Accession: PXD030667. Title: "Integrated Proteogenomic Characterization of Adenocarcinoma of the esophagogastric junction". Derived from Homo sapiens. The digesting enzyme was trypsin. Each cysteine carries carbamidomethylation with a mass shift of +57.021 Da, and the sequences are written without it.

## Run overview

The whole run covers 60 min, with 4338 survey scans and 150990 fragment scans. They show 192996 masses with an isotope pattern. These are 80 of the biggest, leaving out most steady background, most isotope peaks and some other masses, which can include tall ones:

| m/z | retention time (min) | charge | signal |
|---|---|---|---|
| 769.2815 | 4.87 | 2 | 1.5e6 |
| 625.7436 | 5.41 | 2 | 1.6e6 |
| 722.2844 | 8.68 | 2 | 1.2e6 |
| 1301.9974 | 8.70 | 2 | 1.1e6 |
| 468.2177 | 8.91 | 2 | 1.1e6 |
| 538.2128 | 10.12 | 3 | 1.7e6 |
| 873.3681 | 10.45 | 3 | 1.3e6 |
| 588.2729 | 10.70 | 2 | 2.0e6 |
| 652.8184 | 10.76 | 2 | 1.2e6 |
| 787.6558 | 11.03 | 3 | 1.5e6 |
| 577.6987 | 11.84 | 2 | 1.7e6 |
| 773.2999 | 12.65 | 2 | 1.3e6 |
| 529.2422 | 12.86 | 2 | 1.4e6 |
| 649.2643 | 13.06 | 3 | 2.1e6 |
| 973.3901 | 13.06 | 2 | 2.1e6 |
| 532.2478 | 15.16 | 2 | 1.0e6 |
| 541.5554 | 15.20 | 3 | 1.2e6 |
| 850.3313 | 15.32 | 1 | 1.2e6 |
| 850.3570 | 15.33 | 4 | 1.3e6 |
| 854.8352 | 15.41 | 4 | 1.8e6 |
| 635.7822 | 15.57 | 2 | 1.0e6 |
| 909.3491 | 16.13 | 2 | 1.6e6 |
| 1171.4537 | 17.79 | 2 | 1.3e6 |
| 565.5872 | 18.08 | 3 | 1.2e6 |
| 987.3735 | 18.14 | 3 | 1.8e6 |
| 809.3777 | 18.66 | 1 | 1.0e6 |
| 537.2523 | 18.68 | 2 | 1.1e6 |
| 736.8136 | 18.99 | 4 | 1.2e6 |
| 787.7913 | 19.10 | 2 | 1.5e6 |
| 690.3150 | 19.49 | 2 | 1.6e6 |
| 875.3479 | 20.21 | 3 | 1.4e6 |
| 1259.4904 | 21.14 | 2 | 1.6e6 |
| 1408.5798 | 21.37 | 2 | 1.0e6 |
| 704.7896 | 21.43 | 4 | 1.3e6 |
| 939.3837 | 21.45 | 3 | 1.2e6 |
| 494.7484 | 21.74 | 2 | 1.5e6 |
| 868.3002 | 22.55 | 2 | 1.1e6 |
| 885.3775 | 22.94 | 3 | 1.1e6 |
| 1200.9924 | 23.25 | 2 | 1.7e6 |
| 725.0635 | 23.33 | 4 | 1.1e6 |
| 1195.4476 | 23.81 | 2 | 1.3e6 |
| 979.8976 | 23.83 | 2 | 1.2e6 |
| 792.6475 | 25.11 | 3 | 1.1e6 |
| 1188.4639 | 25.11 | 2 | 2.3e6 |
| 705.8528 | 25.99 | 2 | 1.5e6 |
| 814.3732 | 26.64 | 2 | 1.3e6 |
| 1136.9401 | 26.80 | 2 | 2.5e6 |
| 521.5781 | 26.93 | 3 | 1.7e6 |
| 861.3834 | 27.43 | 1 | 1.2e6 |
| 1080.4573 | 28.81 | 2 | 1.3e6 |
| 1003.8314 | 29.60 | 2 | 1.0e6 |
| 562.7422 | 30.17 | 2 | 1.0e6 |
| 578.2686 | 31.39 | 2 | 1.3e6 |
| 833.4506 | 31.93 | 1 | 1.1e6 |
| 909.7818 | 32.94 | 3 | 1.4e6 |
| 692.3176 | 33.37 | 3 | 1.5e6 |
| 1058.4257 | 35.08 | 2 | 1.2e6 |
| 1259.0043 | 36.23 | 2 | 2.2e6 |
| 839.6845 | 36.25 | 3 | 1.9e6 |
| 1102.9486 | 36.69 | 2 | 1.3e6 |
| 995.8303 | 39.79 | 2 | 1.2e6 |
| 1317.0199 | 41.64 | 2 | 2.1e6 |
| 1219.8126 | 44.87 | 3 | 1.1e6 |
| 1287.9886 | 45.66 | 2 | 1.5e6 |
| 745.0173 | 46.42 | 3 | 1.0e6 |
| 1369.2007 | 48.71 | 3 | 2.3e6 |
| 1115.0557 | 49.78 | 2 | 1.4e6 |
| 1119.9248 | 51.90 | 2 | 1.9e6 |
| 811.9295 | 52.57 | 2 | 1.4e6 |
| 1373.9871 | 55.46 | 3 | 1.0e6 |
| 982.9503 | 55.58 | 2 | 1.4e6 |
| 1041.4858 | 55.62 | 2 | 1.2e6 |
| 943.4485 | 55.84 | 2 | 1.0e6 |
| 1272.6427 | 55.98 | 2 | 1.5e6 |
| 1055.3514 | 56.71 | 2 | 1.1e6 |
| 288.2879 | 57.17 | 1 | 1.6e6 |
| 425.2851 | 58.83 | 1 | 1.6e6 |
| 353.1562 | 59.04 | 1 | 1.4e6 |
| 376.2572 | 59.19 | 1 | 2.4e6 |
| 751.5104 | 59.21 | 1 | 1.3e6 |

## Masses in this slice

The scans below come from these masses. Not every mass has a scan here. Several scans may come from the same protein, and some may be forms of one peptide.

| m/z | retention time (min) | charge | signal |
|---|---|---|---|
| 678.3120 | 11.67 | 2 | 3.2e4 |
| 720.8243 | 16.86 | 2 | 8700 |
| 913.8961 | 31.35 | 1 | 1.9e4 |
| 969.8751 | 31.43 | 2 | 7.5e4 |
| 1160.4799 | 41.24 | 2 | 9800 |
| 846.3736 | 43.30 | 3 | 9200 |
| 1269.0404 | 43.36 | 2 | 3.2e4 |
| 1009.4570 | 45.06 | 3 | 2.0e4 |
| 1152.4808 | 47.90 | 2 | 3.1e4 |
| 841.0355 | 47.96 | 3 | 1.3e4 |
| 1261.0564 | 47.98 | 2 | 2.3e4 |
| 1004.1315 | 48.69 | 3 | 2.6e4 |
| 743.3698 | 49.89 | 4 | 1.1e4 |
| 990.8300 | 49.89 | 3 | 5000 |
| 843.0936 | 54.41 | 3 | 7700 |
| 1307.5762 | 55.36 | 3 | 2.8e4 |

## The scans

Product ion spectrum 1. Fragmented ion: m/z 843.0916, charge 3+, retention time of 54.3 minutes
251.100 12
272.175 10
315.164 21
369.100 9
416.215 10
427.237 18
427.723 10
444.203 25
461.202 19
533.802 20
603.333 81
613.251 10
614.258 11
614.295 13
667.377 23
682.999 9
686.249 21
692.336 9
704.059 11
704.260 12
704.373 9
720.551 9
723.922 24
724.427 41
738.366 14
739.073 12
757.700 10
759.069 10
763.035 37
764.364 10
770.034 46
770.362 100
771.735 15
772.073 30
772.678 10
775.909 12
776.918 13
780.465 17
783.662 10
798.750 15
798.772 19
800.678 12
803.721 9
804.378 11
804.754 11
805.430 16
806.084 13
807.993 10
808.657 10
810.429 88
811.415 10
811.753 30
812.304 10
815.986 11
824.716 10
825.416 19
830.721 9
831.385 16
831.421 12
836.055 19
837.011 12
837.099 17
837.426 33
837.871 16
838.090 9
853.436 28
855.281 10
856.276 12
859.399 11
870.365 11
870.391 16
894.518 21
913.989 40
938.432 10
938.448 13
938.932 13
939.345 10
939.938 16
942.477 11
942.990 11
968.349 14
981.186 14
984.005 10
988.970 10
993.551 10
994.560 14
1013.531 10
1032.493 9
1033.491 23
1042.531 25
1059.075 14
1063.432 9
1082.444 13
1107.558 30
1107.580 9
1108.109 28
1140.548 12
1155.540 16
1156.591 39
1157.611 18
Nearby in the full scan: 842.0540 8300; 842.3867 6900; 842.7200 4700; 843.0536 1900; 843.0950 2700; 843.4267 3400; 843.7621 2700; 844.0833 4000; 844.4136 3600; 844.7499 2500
Putative IDs: {"SQVET[+79.9663]DDLILKPGVVHVIDVDR": 0.90}
Annotated peaks: 315.164 = b3, 416.215 = a4, 427.237 = y7++, 444.203 = b4, 603.333 = y11++, 667.377 = y12++, 723.922 = y13++, 724.427 = y13++ isotope, 780.465 = y14++, 810.429 = precursor-H3PO4+++, 837.011 = y15++, 837.099 = precursor-H2O+++, 837.426 = precursor-NH3+++, 853.436 = y7, 855.281 = b7, 870.391 = b8-H3PO4, 894.518 = y16++, 968.349 = b8, 993.551 = y18-H3PO4++, 1042.531 = y18++, 1063.432 = b9-H2O, 1156.591 = y20++

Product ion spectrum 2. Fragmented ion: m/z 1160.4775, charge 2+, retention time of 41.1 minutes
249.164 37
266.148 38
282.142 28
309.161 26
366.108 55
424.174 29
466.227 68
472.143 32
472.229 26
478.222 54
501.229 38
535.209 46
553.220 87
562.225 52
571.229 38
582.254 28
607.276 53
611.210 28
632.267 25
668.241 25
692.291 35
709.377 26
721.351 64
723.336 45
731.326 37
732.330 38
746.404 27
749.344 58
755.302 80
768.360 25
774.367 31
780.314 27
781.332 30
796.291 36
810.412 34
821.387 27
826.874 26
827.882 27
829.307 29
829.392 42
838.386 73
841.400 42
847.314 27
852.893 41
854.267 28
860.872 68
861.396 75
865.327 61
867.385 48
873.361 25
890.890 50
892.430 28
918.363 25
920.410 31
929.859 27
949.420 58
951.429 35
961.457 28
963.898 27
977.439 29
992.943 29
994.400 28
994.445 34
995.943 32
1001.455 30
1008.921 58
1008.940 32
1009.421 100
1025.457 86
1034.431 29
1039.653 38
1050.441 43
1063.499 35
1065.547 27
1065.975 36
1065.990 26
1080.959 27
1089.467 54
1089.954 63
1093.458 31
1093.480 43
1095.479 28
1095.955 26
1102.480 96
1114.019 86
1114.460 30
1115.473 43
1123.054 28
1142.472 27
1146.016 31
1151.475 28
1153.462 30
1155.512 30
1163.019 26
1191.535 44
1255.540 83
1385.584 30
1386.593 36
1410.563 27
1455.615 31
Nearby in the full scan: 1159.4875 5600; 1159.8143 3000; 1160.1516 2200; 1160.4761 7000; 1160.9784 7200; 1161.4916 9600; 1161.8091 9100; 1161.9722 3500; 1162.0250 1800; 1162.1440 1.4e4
Putative IDs: {"ESSPTS[+79.9663]PVAETEGTIM[+15.9949]EESSR": 0.70, "ESSPT[+79.9663]SPVAETEGTIM[+15.9949]EESSR": 0.10, "ESS[+79.9663]PTSPVAETEGTIM[+15.9949]EESSR": 0.10}
The site of the modification is ambiguous.
Annotated peaks for the leading candidate: 478.222 = y4, 571.229 = b6-H3PO4, 838.386 = b9-H3PO4, 847.314 = b8-H2O, 860.872 = y16-H3PO4++, 865.327 = b8, 867.385 = y7, 918.363 = b9-H2O, 961.457 = y9-CH4SO, 1008.921 = y18++, 1009.421 = y18++ isotope, 1025.457 = y9, 1095.955 = y20++, 1151.475 = precursor-H2O++, 1191.535 = y11-CH4SO, 1255.540 = y11, 1455.615 = y13

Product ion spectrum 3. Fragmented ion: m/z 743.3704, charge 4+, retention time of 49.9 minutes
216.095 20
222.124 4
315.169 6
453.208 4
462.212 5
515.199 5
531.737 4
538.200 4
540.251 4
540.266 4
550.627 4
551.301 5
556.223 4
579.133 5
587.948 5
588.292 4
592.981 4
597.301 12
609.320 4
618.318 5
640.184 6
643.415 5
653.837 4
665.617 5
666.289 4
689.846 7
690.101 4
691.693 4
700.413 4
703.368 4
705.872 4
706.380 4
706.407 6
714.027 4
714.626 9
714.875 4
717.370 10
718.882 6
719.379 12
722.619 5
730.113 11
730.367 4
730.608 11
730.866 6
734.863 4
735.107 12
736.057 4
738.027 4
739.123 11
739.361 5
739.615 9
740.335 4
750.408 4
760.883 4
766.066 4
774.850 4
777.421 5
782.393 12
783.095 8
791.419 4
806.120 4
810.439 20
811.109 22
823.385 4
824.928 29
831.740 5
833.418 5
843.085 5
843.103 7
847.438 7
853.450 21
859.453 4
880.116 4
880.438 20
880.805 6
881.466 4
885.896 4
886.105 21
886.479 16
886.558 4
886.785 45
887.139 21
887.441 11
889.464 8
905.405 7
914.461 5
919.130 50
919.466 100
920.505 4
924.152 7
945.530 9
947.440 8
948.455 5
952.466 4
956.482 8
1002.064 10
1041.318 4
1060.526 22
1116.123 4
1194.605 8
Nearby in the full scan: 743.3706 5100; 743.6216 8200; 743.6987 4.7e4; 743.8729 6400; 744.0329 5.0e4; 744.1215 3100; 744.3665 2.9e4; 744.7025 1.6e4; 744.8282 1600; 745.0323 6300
Against scan 1, this peptide measures about 443.20 Da heavier. The peaks in common include that scan's b3. Moved by the same mass, divided by the ion's charge: that scan's y11++ to 824.928 (y15++ here), y13++ to 945.530 (y17++ here), y14++ to 1002.064 (y18++ here), y16++ to 1116.123 (y20++ here).
Putative IDs: {"SQVET[+79.9663]DDLILKPGVVHVIDVDRGEEK": 0.80, "S[+79.9663]QVETDDLILKPGVVHVIDVDRGEEK": 0.10}
The site of the modification is ambiguous.
Annotated peaks for the leading candidate: 216.095 = b2, 315.169 = b3, 462.212 = y4, 592.981 = y16+++, 618.318 = y5, 689.846 = y12-NH3++, 718.882 = precursor-H3PO4++++, 739.123 = precursor-NH3++++, 824.928 = y15++, 843.103 = y22+++, 886.105 = y23+++, 919.130 = y24+++, 919.466 = y24+++ isotope, 945.530 = y17++, 947.440 = y8, 1002.064 = y18++, 1060.526 = y9, 1116.123 = y20++

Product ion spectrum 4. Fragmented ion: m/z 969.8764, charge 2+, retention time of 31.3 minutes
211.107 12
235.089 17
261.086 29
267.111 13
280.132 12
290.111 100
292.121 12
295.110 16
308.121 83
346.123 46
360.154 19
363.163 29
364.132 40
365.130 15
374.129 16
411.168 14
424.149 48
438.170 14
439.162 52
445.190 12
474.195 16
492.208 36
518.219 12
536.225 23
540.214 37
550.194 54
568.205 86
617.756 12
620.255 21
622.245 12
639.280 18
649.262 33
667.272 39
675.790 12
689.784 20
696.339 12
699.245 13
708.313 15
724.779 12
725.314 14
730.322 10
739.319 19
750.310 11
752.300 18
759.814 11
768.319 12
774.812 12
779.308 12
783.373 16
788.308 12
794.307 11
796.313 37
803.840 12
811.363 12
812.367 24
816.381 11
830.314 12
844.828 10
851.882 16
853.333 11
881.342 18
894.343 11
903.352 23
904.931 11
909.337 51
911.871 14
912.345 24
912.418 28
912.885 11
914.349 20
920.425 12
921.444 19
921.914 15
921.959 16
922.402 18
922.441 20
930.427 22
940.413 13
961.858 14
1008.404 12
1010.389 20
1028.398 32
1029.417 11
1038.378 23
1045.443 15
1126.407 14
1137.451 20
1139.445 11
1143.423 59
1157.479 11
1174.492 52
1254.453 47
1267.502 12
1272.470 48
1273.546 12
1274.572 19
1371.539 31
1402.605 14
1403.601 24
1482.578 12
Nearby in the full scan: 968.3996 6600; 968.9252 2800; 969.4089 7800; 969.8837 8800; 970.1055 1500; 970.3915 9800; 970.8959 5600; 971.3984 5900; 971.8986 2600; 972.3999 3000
Putative IDs: {"GSYMEVEDNRS[+79.9663]QVETD": 0.99}
Annotated peaks: 235.089 = y2, 261.086 = internal ME, 280.132 = a3, 290.111 = b3-H2O, 295.110 = internal YM, 308.121 = b3, 346.123 = y3-H2O, 360.154 = internal MEV, 364.132 = y3, 411.168 = a4, 424.149 = internal YME, 439.162 = b4, 445.190 = y4-H2O, 550.194 = b5-H2O, 568.205 = b5, 639.280 = a6, 649.262 = b6-H2O, 667.272 = b6, 689.784 = b12-H3PO4++, 739.319 = b13-H3PO4++, 768.319 = a7, 779.308 = b13-H2O++, 788.308 = b13++, 796.313 = b7, 803.840 = b14-H3PO4++, 816.381 = y7-H3PO4, 894.343 = b15-H2O++, 903.352 = b15++, 914.349 = y7, 930.427 = y8-H3PO4, 1010.389 = y8-H2O, 1028.398 = y8, 1045.443 = y9-H3PO4, 1126.407 = y9-NH3, 1143.423 = y9, 1174.492 = y10-H3PO4, 1254.453 = y10-H2O, 1272.470 = y10, 1273.546 = y11-H3PO4, 1371.539 = y11, 1402.605 = y12-H3PO4, 1482.578 = y12-H2O

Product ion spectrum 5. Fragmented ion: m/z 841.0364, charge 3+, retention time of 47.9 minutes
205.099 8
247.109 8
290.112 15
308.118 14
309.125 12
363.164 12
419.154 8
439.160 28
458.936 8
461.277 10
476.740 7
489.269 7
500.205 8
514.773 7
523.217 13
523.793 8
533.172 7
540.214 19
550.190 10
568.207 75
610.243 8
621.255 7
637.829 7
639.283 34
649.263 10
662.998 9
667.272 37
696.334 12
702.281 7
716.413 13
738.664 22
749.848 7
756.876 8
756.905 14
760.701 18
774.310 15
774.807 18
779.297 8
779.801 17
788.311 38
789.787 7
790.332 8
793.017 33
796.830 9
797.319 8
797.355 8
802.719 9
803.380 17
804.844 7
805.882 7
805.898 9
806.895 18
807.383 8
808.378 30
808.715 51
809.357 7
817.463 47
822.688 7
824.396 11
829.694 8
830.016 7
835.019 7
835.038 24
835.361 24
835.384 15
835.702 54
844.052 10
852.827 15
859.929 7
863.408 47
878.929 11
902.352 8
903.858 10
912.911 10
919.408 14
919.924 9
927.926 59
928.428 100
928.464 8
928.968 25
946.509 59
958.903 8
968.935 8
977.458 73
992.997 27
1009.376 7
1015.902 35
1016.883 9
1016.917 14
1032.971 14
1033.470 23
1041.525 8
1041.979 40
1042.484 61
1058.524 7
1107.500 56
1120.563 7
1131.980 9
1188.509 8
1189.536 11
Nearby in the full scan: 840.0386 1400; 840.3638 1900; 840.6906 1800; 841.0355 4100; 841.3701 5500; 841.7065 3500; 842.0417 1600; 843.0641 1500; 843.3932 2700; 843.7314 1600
Compared with scan 4, the neutral mass is about 582.35 Da heavier. Shared peaks include that scan's b4, b5, b6 and b13++.
Putative IDs: {"GSYMEVEDNRS[+79.9663]QVETDDLILK": 0.90}
Annotated peaks: 290.112 = b3-H2O, 439.160 = b4, 514.773 = y9-NH3++, 523.217 = internal YMEV, 540.214 = a5, 550.190 = b5-H2O, 568.207 = b5, 639.283 = a6, 649.263 = b6-H2O, 667.272 = b6, 716.413 = y6, 738.664 = y18+++, 756.905 = y13-H3PO4++, 779.297 = b13-H2O++, 779.801 = b13-NH3++, 788.311 = b13++, 805.898 = y13++, 808.378 = precursor-H3PO4+++, 808.715 = precursor-H3PO4+++ isotope, 817.463 = y7, 835.038 = precursor-H2O+++, 835.361 = precursor-NH3+++, 835.702 = precursor-NH3+++ isotope, 852.827 = b14++, 863.408 = y14++, 878.929 = y15-H3PO4++, 919.408 = y15-NH3++, 927.926 = y15++, 928.428 = y15++ isotope, 928.464 = y16-H3PO4++, 946.509 = y8, 968.935 = y16-NH3++, 977.458 = y16++, 992.997 = y17-H3PO4++, 1009.376 = b17-H2O++, 1032.971 = y17-H2O++, 1033.470 = y17-NH3++, 1041.979 = y17++, 1042.484 = y17++ isotope, 1058.524 = y18-H3PO4++, 1107.500 = y18++

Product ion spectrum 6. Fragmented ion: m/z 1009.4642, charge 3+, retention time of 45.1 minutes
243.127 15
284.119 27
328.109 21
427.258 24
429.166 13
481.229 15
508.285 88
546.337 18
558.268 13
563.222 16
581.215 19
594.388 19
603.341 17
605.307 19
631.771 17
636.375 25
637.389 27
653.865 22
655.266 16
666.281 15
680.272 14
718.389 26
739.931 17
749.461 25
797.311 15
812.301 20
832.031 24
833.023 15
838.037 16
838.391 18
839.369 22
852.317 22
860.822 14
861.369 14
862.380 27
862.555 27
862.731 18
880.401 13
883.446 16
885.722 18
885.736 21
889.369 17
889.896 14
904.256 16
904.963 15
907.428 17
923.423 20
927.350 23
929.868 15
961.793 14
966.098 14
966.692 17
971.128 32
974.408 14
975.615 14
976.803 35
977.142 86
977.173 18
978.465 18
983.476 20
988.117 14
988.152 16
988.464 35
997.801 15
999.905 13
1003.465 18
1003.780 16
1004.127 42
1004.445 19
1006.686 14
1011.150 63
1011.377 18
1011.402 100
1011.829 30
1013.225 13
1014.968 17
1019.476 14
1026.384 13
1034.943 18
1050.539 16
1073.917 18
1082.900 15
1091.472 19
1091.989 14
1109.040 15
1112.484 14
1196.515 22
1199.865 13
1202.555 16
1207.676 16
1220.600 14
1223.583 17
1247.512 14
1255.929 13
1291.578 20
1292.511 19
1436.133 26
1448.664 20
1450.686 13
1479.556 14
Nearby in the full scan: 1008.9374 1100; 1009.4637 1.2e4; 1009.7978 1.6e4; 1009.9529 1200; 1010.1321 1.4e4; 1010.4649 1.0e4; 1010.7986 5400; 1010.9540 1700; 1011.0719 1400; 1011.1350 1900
Putative IDs: {"GSYM[+15.9949]EVEDNRS[+79.9663]QVETDDLILKPGVVH": 0.35, "GS[+79.9663]YM[+15.9949]EVEDNRSQVETDDLILKPGVVH": 0.25, "GSY[+79.9663]M[+15.9949]EVEDNRSQVETDDLILKPGVVH": 0.15}
The site of the modification is ambiguous.
Annotated peaks for the leading candidate: 508.285 = y5, 603.341 = y11++, 636.375 = y6, 653.865 = y12++, 718.389 = y13++, 749.461 = y7, 812.301 = b7, 852.317 = b14-NH3++, 860.822 = b14++, 862.555 = y8, 927.350 = b8, 975.615 = y9, 976.803 = precursor-H3PO4+++, 977.142 = precursor-H3PO4+++ isotope, 1003.465 = precursor-H2O+++, 1003.780 = precursor-NH3+++, 1026.384 = b17++, 1050.539 = y18++, 1073.917 = b18-H2O++, 1082.900 = b18++, 1436.133 = b25++

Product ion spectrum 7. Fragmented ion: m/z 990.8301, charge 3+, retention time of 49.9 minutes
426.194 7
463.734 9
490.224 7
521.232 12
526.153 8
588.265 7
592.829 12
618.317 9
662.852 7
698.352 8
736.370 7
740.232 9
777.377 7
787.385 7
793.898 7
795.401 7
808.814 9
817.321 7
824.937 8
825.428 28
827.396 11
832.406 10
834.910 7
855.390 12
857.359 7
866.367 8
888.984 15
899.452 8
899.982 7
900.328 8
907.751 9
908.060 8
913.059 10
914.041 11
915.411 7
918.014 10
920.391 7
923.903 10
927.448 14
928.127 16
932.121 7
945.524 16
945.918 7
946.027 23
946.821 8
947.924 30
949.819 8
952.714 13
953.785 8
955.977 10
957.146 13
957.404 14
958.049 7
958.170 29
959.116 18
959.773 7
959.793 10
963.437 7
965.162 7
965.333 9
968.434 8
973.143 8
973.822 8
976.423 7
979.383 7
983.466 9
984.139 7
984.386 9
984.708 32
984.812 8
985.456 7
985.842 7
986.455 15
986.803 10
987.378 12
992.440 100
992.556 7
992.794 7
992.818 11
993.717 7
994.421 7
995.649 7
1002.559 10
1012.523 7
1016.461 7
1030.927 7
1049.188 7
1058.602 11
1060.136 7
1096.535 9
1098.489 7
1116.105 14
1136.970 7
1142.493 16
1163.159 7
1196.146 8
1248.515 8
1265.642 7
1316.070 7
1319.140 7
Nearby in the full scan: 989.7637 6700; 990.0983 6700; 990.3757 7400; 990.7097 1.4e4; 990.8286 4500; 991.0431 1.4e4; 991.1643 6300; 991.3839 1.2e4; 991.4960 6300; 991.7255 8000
Relative to scan 1, this peptide measures about 443.22 Da heavier. Moved by the same mass, divided by the ion's charge: scan 1's y11++ to 824.937 (y15++ here), y12++ to 888.984 (y16++ here), y13++ to 945.524 (y17++ here), y15++ to 1058.602 (y19++ here), y16++ to 1116.105 (y20++ here).
Putative IDs: {"S[+79.9663]QVETDDLILKPGVVHVIDVDRGEEK": 0.85}
Annotated peaks: 426.194 = b4-H3PO4, 618.317 = y5, 698.352 = y12++, 740.232 = b6, 824.937 = y15++, 832.406 = y7, 888.984 = y16++, 945.524 = y17++, 946.027 = y17++ isotope, 955.977 = b17++, 958.170 = precursor-H3PO4+++, 983.466 = b9-H3PO4, 984.812 = precursor-H2O+++, 1012.523 = b18++, 1058.602 = y19++, 1096.535 = b10-H3PO4, 1116.105 = y20++

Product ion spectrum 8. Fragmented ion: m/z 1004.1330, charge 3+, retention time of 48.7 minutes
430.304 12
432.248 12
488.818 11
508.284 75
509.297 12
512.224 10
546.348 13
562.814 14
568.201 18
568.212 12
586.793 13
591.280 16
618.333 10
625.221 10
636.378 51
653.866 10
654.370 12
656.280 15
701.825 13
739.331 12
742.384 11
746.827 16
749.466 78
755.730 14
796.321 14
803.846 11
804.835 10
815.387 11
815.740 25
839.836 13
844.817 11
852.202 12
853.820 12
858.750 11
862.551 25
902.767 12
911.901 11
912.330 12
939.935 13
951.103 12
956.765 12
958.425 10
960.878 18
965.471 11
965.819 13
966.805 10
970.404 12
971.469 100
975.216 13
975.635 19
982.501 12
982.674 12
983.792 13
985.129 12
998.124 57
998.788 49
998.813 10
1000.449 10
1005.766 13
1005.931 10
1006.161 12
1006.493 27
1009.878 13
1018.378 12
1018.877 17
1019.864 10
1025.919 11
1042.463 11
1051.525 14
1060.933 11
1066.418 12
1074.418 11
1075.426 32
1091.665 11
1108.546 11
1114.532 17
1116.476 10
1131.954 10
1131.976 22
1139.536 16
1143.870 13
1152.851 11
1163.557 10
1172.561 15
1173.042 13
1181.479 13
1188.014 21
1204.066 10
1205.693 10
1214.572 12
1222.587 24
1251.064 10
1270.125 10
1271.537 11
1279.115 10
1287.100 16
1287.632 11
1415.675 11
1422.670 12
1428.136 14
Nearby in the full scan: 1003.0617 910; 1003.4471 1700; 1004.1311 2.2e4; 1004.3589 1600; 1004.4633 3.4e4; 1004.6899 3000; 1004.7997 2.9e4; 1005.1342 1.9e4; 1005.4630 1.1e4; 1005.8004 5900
Against scan 5, this peptide measures about 489.29 Da heavier. Shared peaks include scan 5's b5. Moved by the same mass, divided by the ion's charge: that scan's y6 to 1205.693 (y11 here), y15++ to 1172.561 (y20++ here).
Putative IDs: {"GSYMEVEDNRS[+79.9663]QVETDDLILKPGVVH": 0.95, "GSYMEVEDNRSQVET[+79.9663]DDLILKPGVVH": 0.05}
The site of the modification is ambiguous.
Annotated peaks for the leading candidate: 508.284 = y5, 568.212 = b5, 636.378 = y6, 653.866 = y12++, 654.370 = y12++ isotope, 739.331 = b13-H3PO4++, 749.466 = y7, 796.321 = b7, 803.846 = b14-H3PO4++, 862.551 = y8, 960.878 = b16++, 971.469 = precursor-H3PO4+++, 975.635 = y9, 985.129 = y25+++, 998.124 = precursor-H2O+++, 1009.878 = b17-NH3++, 1018.378 = b17++, 1018.877 = b17++ isotope, 1025.919 = b18-H3PO4++, 1066.418 = b18-NH3++, 1163.557 = y20-H2O++, 1172.561 = y20++, 1181.479 = b10, 1188.014 = b20++, 1205.693 = y11, 1428.136 = b25++

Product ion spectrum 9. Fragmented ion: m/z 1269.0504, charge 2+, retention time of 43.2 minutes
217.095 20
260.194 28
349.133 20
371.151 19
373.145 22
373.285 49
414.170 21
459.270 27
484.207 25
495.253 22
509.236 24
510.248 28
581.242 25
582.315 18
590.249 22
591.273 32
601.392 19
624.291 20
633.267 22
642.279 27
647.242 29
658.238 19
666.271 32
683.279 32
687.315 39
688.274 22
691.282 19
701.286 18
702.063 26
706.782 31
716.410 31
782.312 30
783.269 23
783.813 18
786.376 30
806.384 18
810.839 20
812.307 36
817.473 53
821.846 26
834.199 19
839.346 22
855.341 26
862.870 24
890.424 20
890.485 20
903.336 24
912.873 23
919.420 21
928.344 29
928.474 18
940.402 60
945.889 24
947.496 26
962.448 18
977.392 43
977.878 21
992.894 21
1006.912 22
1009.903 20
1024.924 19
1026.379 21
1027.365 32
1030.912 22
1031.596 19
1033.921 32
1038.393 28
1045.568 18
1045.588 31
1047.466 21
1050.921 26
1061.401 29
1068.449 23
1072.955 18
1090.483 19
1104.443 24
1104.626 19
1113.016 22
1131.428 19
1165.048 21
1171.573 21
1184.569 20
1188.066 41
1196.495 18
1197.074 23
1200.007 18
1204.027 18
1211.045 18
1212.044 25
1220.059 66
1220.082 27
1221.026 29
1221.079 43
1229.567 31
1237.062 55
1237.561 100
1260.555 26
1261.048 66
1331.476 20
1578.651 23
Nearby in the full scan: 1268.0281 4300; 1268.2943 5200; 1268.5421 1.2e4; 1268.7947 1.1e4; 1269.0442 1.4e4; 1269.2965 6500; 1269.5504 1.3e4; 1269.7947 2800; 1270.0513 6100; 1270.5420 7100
Relative to scan 5, the neutral mass is about 16.00 Da heavier. The peaks in common include that scan's y6 and y7. Shifted by that mass: scan 5's b6 to 683.279.
Putative IDs: {"GSYM[+15.9949]EVEDNRS[+79.9663]QVETDDLILK": 0.90, "GS[+79.9663]YM[+15.9949]EVEDNRSQVETDDLILK": 0.05}
The site of the modification is ambiguous.
Annotated peaks for the leading candidate: 260.194 = y2, 373.285 = y3, 590.249 = b10-H2O++, 601.392 = y5, 683.279 = b6, 716.410 = y6, 812.307 = b7, 817.473 = y7, 919.420 = y15-NH3++, 928.474 = y16-H3PO4++, 977.392 = b17-H3PO4++, 1026.379 = b17++, 1033.921 = b18-H3PO4++, 1045.568 = y9, 1090.483 = b19-H3PO4++, 1220.082 = precursor-H3PO4++, 1237.062 = precursor-CH4SO++, 1237.561 = precursor-CH4SO++ isotope, 1260.555 = precursor-NH3++, 1261.048 = precursor-NH3++ isotope

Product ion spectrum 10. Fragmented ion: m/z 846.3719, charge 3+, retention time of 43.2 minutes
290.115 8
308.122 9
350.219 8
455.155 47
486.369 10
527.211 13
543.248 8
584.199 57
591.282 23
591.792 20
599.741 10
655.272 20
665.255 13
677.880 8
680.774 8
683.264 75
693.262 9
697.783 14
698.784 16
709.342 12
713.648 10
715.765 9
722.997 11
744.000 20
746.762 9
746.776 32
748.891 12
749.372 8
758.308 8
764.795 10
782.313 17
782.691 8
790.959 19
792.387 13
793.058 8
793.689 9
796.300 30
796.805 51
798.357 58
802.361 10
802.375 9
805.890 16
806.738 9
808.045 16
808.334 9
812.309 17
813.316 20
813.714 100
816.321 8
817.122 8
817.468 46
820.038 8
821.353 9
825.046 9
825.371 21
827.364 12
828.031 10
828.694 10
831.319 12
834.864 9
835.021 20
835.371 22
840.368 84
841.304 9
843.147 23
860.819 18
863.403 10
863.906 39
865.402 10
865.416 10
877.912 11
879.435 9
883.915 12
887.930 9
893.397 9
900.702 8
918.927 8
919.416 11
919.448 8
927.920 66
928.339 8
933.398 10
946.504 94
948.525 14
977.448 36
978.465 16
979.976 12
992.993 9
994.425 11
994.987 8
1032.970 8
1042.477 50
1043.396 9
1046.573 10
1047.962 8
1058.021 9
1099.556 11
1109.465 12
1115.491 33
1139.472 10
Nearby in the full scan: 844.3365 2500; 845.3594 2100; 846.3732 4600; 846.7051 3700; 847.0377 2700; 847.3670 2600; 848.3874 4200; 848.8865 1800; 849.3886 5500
The same neutral mass as scan 9, in a different charge state and at about the same time. The peaks in common include scan 9's b6, b7 and y7.
Putative IDs: {"GSYM[+15.9949]EVEDNRS[+79.9663]QVETDDLILK": 0.99}
Annotated peaks: 290.115 = b3-H2O, 308.122 = b3, 455.155 = b4, 486.369 = y4, 584.199 = b5, 655.272 = a6, 665.255 = b6-H2O, 683.264 = b6, 697.783 = b12-H3PO4++, 744.000 = y18+++, 746.776 = b12++, 796.300 = b13++, 796.805 = b13++ isotope, 798.357 = y19+++, 805.890 = y13++, 812.309 = b7, 813.714 = precursor-H3PO4+++, 817.468 = y7, 827.364 = y20+++, 840.368 = precursor-H2O+++, 860.819 = b14++, 863.403 = y14++, 918.927 = y15-H2O++, 919.416 = y15-NH3++, 927.920 = y15++, 946.504 = y8, 977.448 = y16++, 992.993 = y17-H3PO4++, 1032.970 = y17-H2O++, 1115.491 = y18++, 1139.472 = b19++

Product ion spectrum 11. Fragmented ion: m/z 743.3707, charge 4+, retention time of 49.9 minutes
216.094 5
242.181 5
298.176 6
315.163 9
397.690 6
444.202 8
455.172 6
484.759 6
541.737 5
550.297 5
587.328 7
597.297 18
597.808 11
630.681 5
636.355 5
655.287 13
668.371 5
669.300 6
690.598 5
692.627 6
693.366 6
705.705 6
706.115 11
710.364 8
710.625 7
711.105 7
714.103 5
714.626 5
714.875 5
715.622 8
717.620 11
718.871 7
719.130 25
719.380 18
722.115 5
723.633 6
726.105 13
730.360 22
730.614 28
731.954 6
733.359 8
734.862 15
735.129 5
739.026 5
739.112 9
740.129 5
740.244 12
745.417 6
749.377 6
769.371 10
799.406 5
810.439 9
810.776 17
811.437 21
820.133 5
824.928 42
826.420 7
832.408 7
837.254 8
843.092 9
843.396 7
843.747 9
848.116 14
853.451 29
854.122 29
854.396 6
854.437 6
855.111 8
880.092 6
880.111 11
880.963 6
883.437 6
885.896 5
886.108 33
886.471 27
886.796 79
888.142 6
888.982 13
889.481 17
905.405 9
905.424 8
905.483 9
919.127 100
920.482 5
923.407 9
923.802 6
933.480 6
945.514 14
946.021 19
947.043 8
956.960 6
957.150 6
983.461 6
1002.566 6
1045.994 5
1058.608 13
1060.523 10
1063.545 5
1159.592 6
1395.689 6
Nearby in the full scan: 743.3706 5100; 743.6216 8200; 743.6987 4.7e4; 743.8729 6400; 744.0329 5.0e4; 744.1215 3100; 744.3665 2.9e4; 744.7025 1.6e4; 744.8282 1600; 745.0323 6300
Same neutral mass as scan 7, in a different charge state and at about the same time. A modification may sit on another residue here, which would move the fragments between the two sites. The peaks in common include scan 7's b6, y7, y15++, y16++, y17++ and y19++.
Putative IDs: {"SQVET[+79.9663]DDLILKPGVVHVIDVDRGEEK": 0.90, "S[+79.9663]QVETDDLILKPGVVHVIDVDRGEEK": 0.10}
The site of the modification is ambiguous.
Annotated peaks for the leading candidate: 216.094 = b2, 315.163 = b3, 444.202 = b4, 550.297 = y15+++, 630.681 = y17+++, 668.371 = y18+++, 718.871 = precursor-H3PO4++++, 733.359 = y6, 739.112 = precursor-NH3++++, 740.244 = b6, 824.928 = y15++, 832.408 = y7, 837.254 = b7-H2O, 843.092 = y22+++, 886.108 = y23+++, 888.982 = y16++, 889.481 = y16++ isotope, 919.127 = y24+++, 945.514 = y17++, 946.021 = y17++ isotope, 983.461 = b9-H3PO4, 1058.608 = y19++, 1060.523 = y9, 1159.592 = y10, 1395.689 = y12

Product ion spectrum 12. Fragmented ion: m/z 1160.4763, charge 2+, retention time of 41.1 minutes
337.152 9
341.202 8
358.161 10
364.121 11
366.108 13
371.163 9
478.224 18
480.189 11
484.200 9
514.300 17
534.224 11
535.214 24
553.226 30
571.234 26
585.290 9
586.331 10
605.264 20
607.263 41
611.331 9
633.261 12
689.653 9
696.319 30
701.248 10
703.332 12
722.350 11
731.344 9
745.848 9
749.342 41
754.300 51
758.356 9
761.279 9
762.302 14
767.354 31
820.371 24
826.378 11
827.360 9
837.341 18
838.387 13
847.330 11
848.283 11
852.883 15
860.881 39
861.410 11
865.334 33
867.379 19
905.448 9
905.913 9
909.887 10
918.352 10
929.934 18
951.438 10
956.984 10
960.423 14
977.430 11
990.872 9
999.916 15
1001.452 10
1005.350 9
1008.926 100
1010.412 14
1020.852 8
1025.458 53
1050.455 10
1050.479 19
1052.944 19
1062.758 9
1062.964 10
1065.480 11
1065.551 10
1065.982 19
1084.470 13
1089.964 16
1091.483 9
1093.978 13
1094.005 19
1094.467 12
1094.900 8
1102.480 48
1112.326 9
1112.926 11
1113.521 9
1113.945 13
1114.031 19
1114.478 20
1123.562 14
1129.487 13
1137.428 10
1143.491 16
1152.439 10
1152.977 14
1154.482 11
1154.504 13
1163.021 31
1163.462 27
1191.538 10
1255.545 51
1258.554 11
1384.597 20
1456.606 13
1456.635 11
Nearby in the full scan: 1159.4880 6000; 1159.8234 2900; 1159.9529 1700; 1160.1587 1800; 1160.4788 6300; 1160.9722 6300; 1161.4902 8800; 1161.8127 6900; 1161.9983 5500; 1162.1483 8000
Putative IDs: {"ESSPTS[+79.9663]PVAETEGTIM[+15.9949]EESSR": 0.95}
Annotated peaks: 366.108 = internal PTS[+79.9663], 478.224 = y4, 484.200 = b5-H2O, 571.234 = b6-H3PO4, 607.263 = y5, 633.261 = internal PTS[+79.9663]PVA, 754.300 = y6, 767.354 = b8-H3PO4, 826.378 = y15++, 837.341 = a8, 838.387 = b9-H3PO4, 847.330 = b8-H2O, 860.881 = y16-H3PO4++, 865.334 = b8, 867.379 = y7, 909.887 = y16++, 918.352 = b9-H2O, 999.916 = y18-H2O++, 1008.926 = y18++, 1025.458 = y9, 1154.504 = y10, 1255.545 = y11, 1384.597 = y12

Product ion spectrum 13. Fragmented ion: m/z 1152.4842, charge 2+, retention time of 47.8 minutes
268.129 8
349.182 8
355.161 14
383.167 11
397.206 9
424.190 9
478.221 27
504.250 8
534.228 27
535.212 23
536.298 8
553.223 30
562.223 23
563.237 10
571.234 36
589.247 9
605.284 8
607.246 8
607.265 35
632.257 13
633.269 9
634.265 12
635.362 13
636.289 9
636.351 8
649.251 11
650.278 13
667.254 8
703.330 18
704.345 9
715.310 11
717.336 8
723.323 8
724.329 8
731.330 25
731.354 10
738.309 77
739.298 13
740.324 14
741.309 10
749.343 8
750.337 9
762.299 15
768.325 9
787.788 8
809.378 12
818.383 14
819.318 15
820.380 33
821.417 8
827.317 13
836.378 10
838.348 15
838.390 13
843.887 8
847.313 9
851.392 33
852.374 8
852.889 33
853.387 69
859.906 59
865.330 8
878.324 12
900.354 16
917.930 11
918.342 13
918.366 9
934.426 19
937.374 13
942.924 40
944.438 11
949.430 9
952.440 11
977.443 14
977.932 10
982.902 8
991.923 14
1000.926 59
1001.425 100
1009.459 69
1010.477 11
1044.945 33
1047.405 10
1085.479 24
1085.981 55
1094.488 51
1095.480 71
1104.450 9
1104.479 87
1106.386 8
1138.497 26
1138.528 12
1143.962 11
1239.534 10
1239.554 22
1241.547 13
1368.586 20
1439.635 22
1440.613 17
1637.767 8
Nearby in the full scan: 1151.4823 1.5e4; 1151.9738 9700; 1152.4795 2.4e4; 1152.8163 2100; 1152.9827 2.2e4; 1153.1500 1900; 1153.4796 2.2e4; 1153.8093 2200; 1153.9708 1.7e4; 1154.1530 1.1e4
Against scan 12, the neutral mass is about 15.98 Da lighter. The peaks in common include that scan's b8, y4 and y5. Shifted by that mass: scan 12's y6 to 738.309, y7 to 851.392, y9 to 1009.459, y10 to 1138.497, y11 to 1239.554.
Putative IDs: {"ESSPTS[+79.9663]PVAETEGTIMEESSR": 0.95}
Annotated peaks: 349.182 = y3, 397.206 = internal PVAE, 478.221 = y4, 562.223 = internal PTS[+79.9663]PV, 571.234 = b6-H3PO4, 589.247 = y5-H2O, 607.265 = y5, 738.309 = y6, 809.378 = y15-H2O++, 818.383 = y15++, 838.390 = b9-H3PO4, 847.313 = b8-H2O, 851.392 = y7, 852.889 = y16-H3PO4++, 865.330 = b8, 918.366 = b9-H2O, 934.426 = y8-H2O, 952.440 = y8, 991.923 = y18-H2O++, 1000.926 = y18++, 1001.425 = y18++ isotope, 1009.459 = y9, 1047.405 = b10-H2O, 1138.497 = y10, 1143.962 = precursor-NH3++, 1239.554 = y11, 1368.586 = y12, 1439.635 = y13

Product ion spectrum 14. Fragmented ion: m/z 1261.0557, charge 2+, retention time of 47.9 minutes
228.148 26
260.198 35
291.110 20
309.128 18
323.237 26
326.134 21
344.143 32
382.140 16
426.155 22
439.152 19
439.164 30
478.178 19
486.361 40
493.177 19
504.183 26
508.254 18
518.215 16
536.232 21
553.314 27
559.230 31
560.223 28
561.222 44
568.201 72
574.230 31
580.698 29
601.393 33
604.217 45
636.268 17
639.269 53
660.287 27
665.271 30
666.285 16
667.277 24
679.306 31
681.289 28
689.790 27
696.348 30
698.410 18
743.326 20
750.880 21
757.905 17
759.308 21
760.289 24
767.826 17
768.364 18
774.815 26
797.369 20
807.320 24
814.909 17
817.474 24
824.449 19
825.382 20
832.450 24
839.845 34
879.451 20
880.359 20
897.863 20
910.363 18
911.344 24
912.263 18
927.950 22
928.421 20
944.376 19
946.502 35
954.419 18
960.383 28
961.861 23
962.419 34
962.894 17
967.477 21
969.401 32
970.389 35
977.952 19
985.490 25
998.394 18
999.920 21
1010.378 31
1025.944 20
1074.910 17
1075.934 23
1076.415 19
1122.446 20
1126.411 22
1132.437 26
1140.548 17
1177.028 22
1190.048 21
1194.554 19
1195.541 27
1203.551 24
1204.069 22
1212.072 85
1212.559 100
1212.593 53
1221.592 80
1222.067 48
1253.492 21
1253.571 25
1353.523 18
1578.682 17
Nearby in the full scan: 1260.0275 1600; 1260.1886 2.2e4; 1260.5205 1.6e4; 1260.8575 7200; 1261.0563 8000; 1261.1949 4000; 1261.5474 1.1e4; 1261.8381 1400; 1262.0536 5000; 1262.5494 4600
The same neutral mass as scan 5, at another charge and at about the same time. Recurring here: that scan's b4, b5, b6, y7 and y8.
Putative IDs: {"GSYMEVEDNRS[+79.9663]QVETDDLILK": 0.98}
Annotated peaks: 260.198 = y2, 326.134 = internal VED-H2O, 344.143 = internal VED, 382.140 = internal SYM, 439.164 = b4, 486.361 = y4, 568.201 = b5, 601.393 = y5, 667.277 = b6, 689.790 = b12-H3PO4++, 698.410 = y6-H2O, 797.369 = y13-NH3++, 817.474 = y7, 911.344 = b8, 946.502 = y8, 969.401 = b17-H3PO4++, 1025.944 = b18-H3PO4++, 1074.910 = b18++, 1122.446 = b19-H2O++, 1212.072 = precursor-H3PO4++

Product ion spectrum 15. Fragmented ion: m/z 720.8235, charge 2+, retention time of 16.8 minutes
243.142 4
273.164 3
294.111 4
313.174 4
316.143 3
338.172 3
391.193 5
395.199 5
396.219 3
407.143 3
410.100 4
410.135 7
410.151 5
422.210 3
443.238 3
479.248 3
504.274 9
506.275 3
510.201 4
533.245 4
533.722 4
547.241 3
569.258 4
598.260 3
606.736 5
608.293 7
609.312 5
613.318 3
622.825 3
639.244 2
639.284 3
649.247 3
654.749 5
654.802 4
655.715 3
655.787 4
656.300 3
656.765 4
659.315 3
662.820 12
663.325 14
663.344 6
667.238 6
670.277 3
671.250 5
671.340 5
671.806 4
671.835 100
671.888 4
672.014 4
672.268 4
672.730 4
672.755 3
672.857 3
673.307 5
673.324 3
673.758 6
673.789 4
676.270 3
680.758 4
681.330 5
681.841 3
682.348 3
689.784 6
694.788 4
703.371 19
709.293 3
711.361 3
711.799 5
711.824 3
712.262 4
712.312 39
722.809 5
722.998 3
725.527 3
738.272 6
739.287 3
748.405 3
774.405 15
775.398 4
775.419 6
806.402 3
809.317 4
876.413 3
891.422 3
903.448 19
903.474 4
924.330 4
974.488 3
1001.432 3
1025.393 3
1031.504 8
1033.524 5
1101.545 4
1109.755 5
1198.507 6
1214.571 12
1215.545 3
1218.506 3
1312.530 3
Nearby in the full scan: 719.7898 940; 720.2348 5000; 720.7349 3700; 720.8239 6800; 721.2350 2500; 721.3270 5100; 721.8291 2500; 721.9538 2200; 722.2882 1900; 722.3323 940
Putative IDs: {"KNS[+79.9663]GAEAAQLSER": 0.99}
Annotated peaks: 243.142 = b2, 391.193 = y3, 410.151 = b3, 504.274 = y4, 569.258 = b11++, 639.244 = a6, 656.765 = y12++, 667.238 = b6, 671.835 = precursor-H3PO4++, 703.371 = y6, 711.824 = precursor-H2O++, 712.312 = precursor-NH3++, 738.272 = b7, 774.405 = y7, 809.317 = b8, 903.448 = y8, 974.488 = y9, 1031.504 = y10, 1198.507 = y11, 1214.571 = y12-H3PO4, 1312.530 = y12

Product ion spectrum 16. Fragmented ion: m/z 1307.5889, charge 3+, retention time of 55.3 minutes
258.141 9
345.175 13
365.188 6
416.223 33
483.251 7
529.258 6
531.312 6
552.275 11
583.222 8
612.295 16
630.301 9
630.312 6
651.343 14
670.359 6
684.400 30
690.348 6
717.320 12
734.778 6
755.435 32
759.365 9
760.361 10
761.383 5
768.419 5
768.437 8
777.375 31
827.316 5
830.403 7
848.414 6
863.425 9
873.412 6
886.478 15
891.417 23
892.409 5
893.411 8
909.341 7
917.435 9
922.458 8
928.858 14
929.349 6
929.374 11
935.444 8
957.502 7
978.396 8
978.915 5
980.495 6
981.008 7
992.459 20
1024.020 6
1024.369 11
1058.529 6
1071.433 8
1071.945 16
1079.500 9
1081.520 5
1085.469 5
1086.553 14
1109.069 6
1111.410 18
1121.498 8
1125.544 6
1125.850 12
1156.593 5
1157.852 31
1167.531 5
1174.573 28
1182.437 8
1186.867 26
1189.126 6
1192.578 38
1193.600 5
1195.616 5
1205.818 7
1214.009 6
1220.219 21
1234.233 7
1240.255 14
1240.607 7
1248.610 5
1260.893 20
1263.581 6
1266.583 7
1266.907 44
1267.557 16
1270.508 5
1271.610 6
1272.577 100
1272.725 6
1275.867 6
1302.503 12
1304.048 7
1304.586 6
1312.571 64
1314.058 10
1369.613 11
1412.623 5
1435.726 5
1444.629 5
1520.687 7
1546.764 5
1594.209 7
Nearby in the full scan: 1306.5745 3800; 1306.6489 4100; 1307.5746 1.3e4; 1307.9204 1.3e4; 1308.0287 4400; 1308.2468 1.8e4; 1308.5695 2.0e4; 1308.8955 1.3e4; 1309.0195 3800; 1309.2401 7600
Putative IDs: none found

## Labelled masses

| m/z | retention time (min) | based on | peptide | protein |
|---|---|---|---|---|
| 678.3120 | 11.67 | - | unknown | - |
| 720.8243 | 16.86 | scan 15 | KNS[+79.9663]GAEAAQLSER | NHSL1 |
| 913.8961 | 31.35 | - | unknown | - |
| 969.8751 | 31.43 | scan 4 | GSYMEVEDNRS[+79.9663]QVETD | AQP4 |
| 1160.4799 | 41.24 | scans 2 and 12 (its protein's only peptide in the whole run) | ESSPTS[+79.9663]PVAETEGTIM[+15.9949]EESSR | UBR2 (rests on one peptide) |
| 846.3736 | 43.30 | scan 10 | GSYM[+15.9949]EVEDNRS[+79.9663]QVETDDLILK | AQP4 |
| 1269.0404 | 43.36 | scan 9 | GSYM[+15.9949]EVEDNRS[+79.9663]QVETDDLILK (site uncertain) | AQP4 |
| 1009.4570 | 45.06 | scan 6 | GSYM[+15.9949]EVEDNRS[+79.9663]QVETDDLILKPGVVH (only a guess) | AQP4, if the peptide is right |
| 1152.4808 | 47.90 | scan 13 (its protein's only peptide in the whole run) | ESSPTS[+79.9663]PVAETEGTIMEESSR | UBR2 (rests on one peptide) |
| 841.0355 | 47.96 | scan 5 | GSYMEVEDNRS[+79.9663]QVETDDLILK | AQP4 |
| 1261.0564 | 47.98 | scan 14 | GSYMEVEDNRS[+79.9663]QVETDDLILK | AQP4 |
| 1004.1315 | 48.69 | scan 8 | GSYMEVEDNRS[+79.9663]QVETDDLILKPGVVH (site uncertain) | AQP4 |
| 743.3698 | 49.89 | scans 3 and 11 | SQVET[+79.9663]DDLILKPGVVHVIDVDRGEEK (site uncertain) | AQP4 |
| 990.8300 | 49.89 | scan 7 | S[+79.9663]QVETDDLILKPGVVHVIDVDRGEEK | AQP4 |
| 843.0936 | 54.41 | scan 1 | SQVET[+79.9663]DDLILKPGVVHVIDVDR | AQP4 |
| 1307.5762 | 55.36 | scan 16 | unknown | - |

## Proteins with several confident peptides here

- Scans 1, 3, 4, 5, 7, 8, 9, 10, 11 and 14: 5 peptides of Aquaporin-4 (AQP4, P55087). These scans cover residues 275-310 of its 323 residues. Scan 6 may belong here too.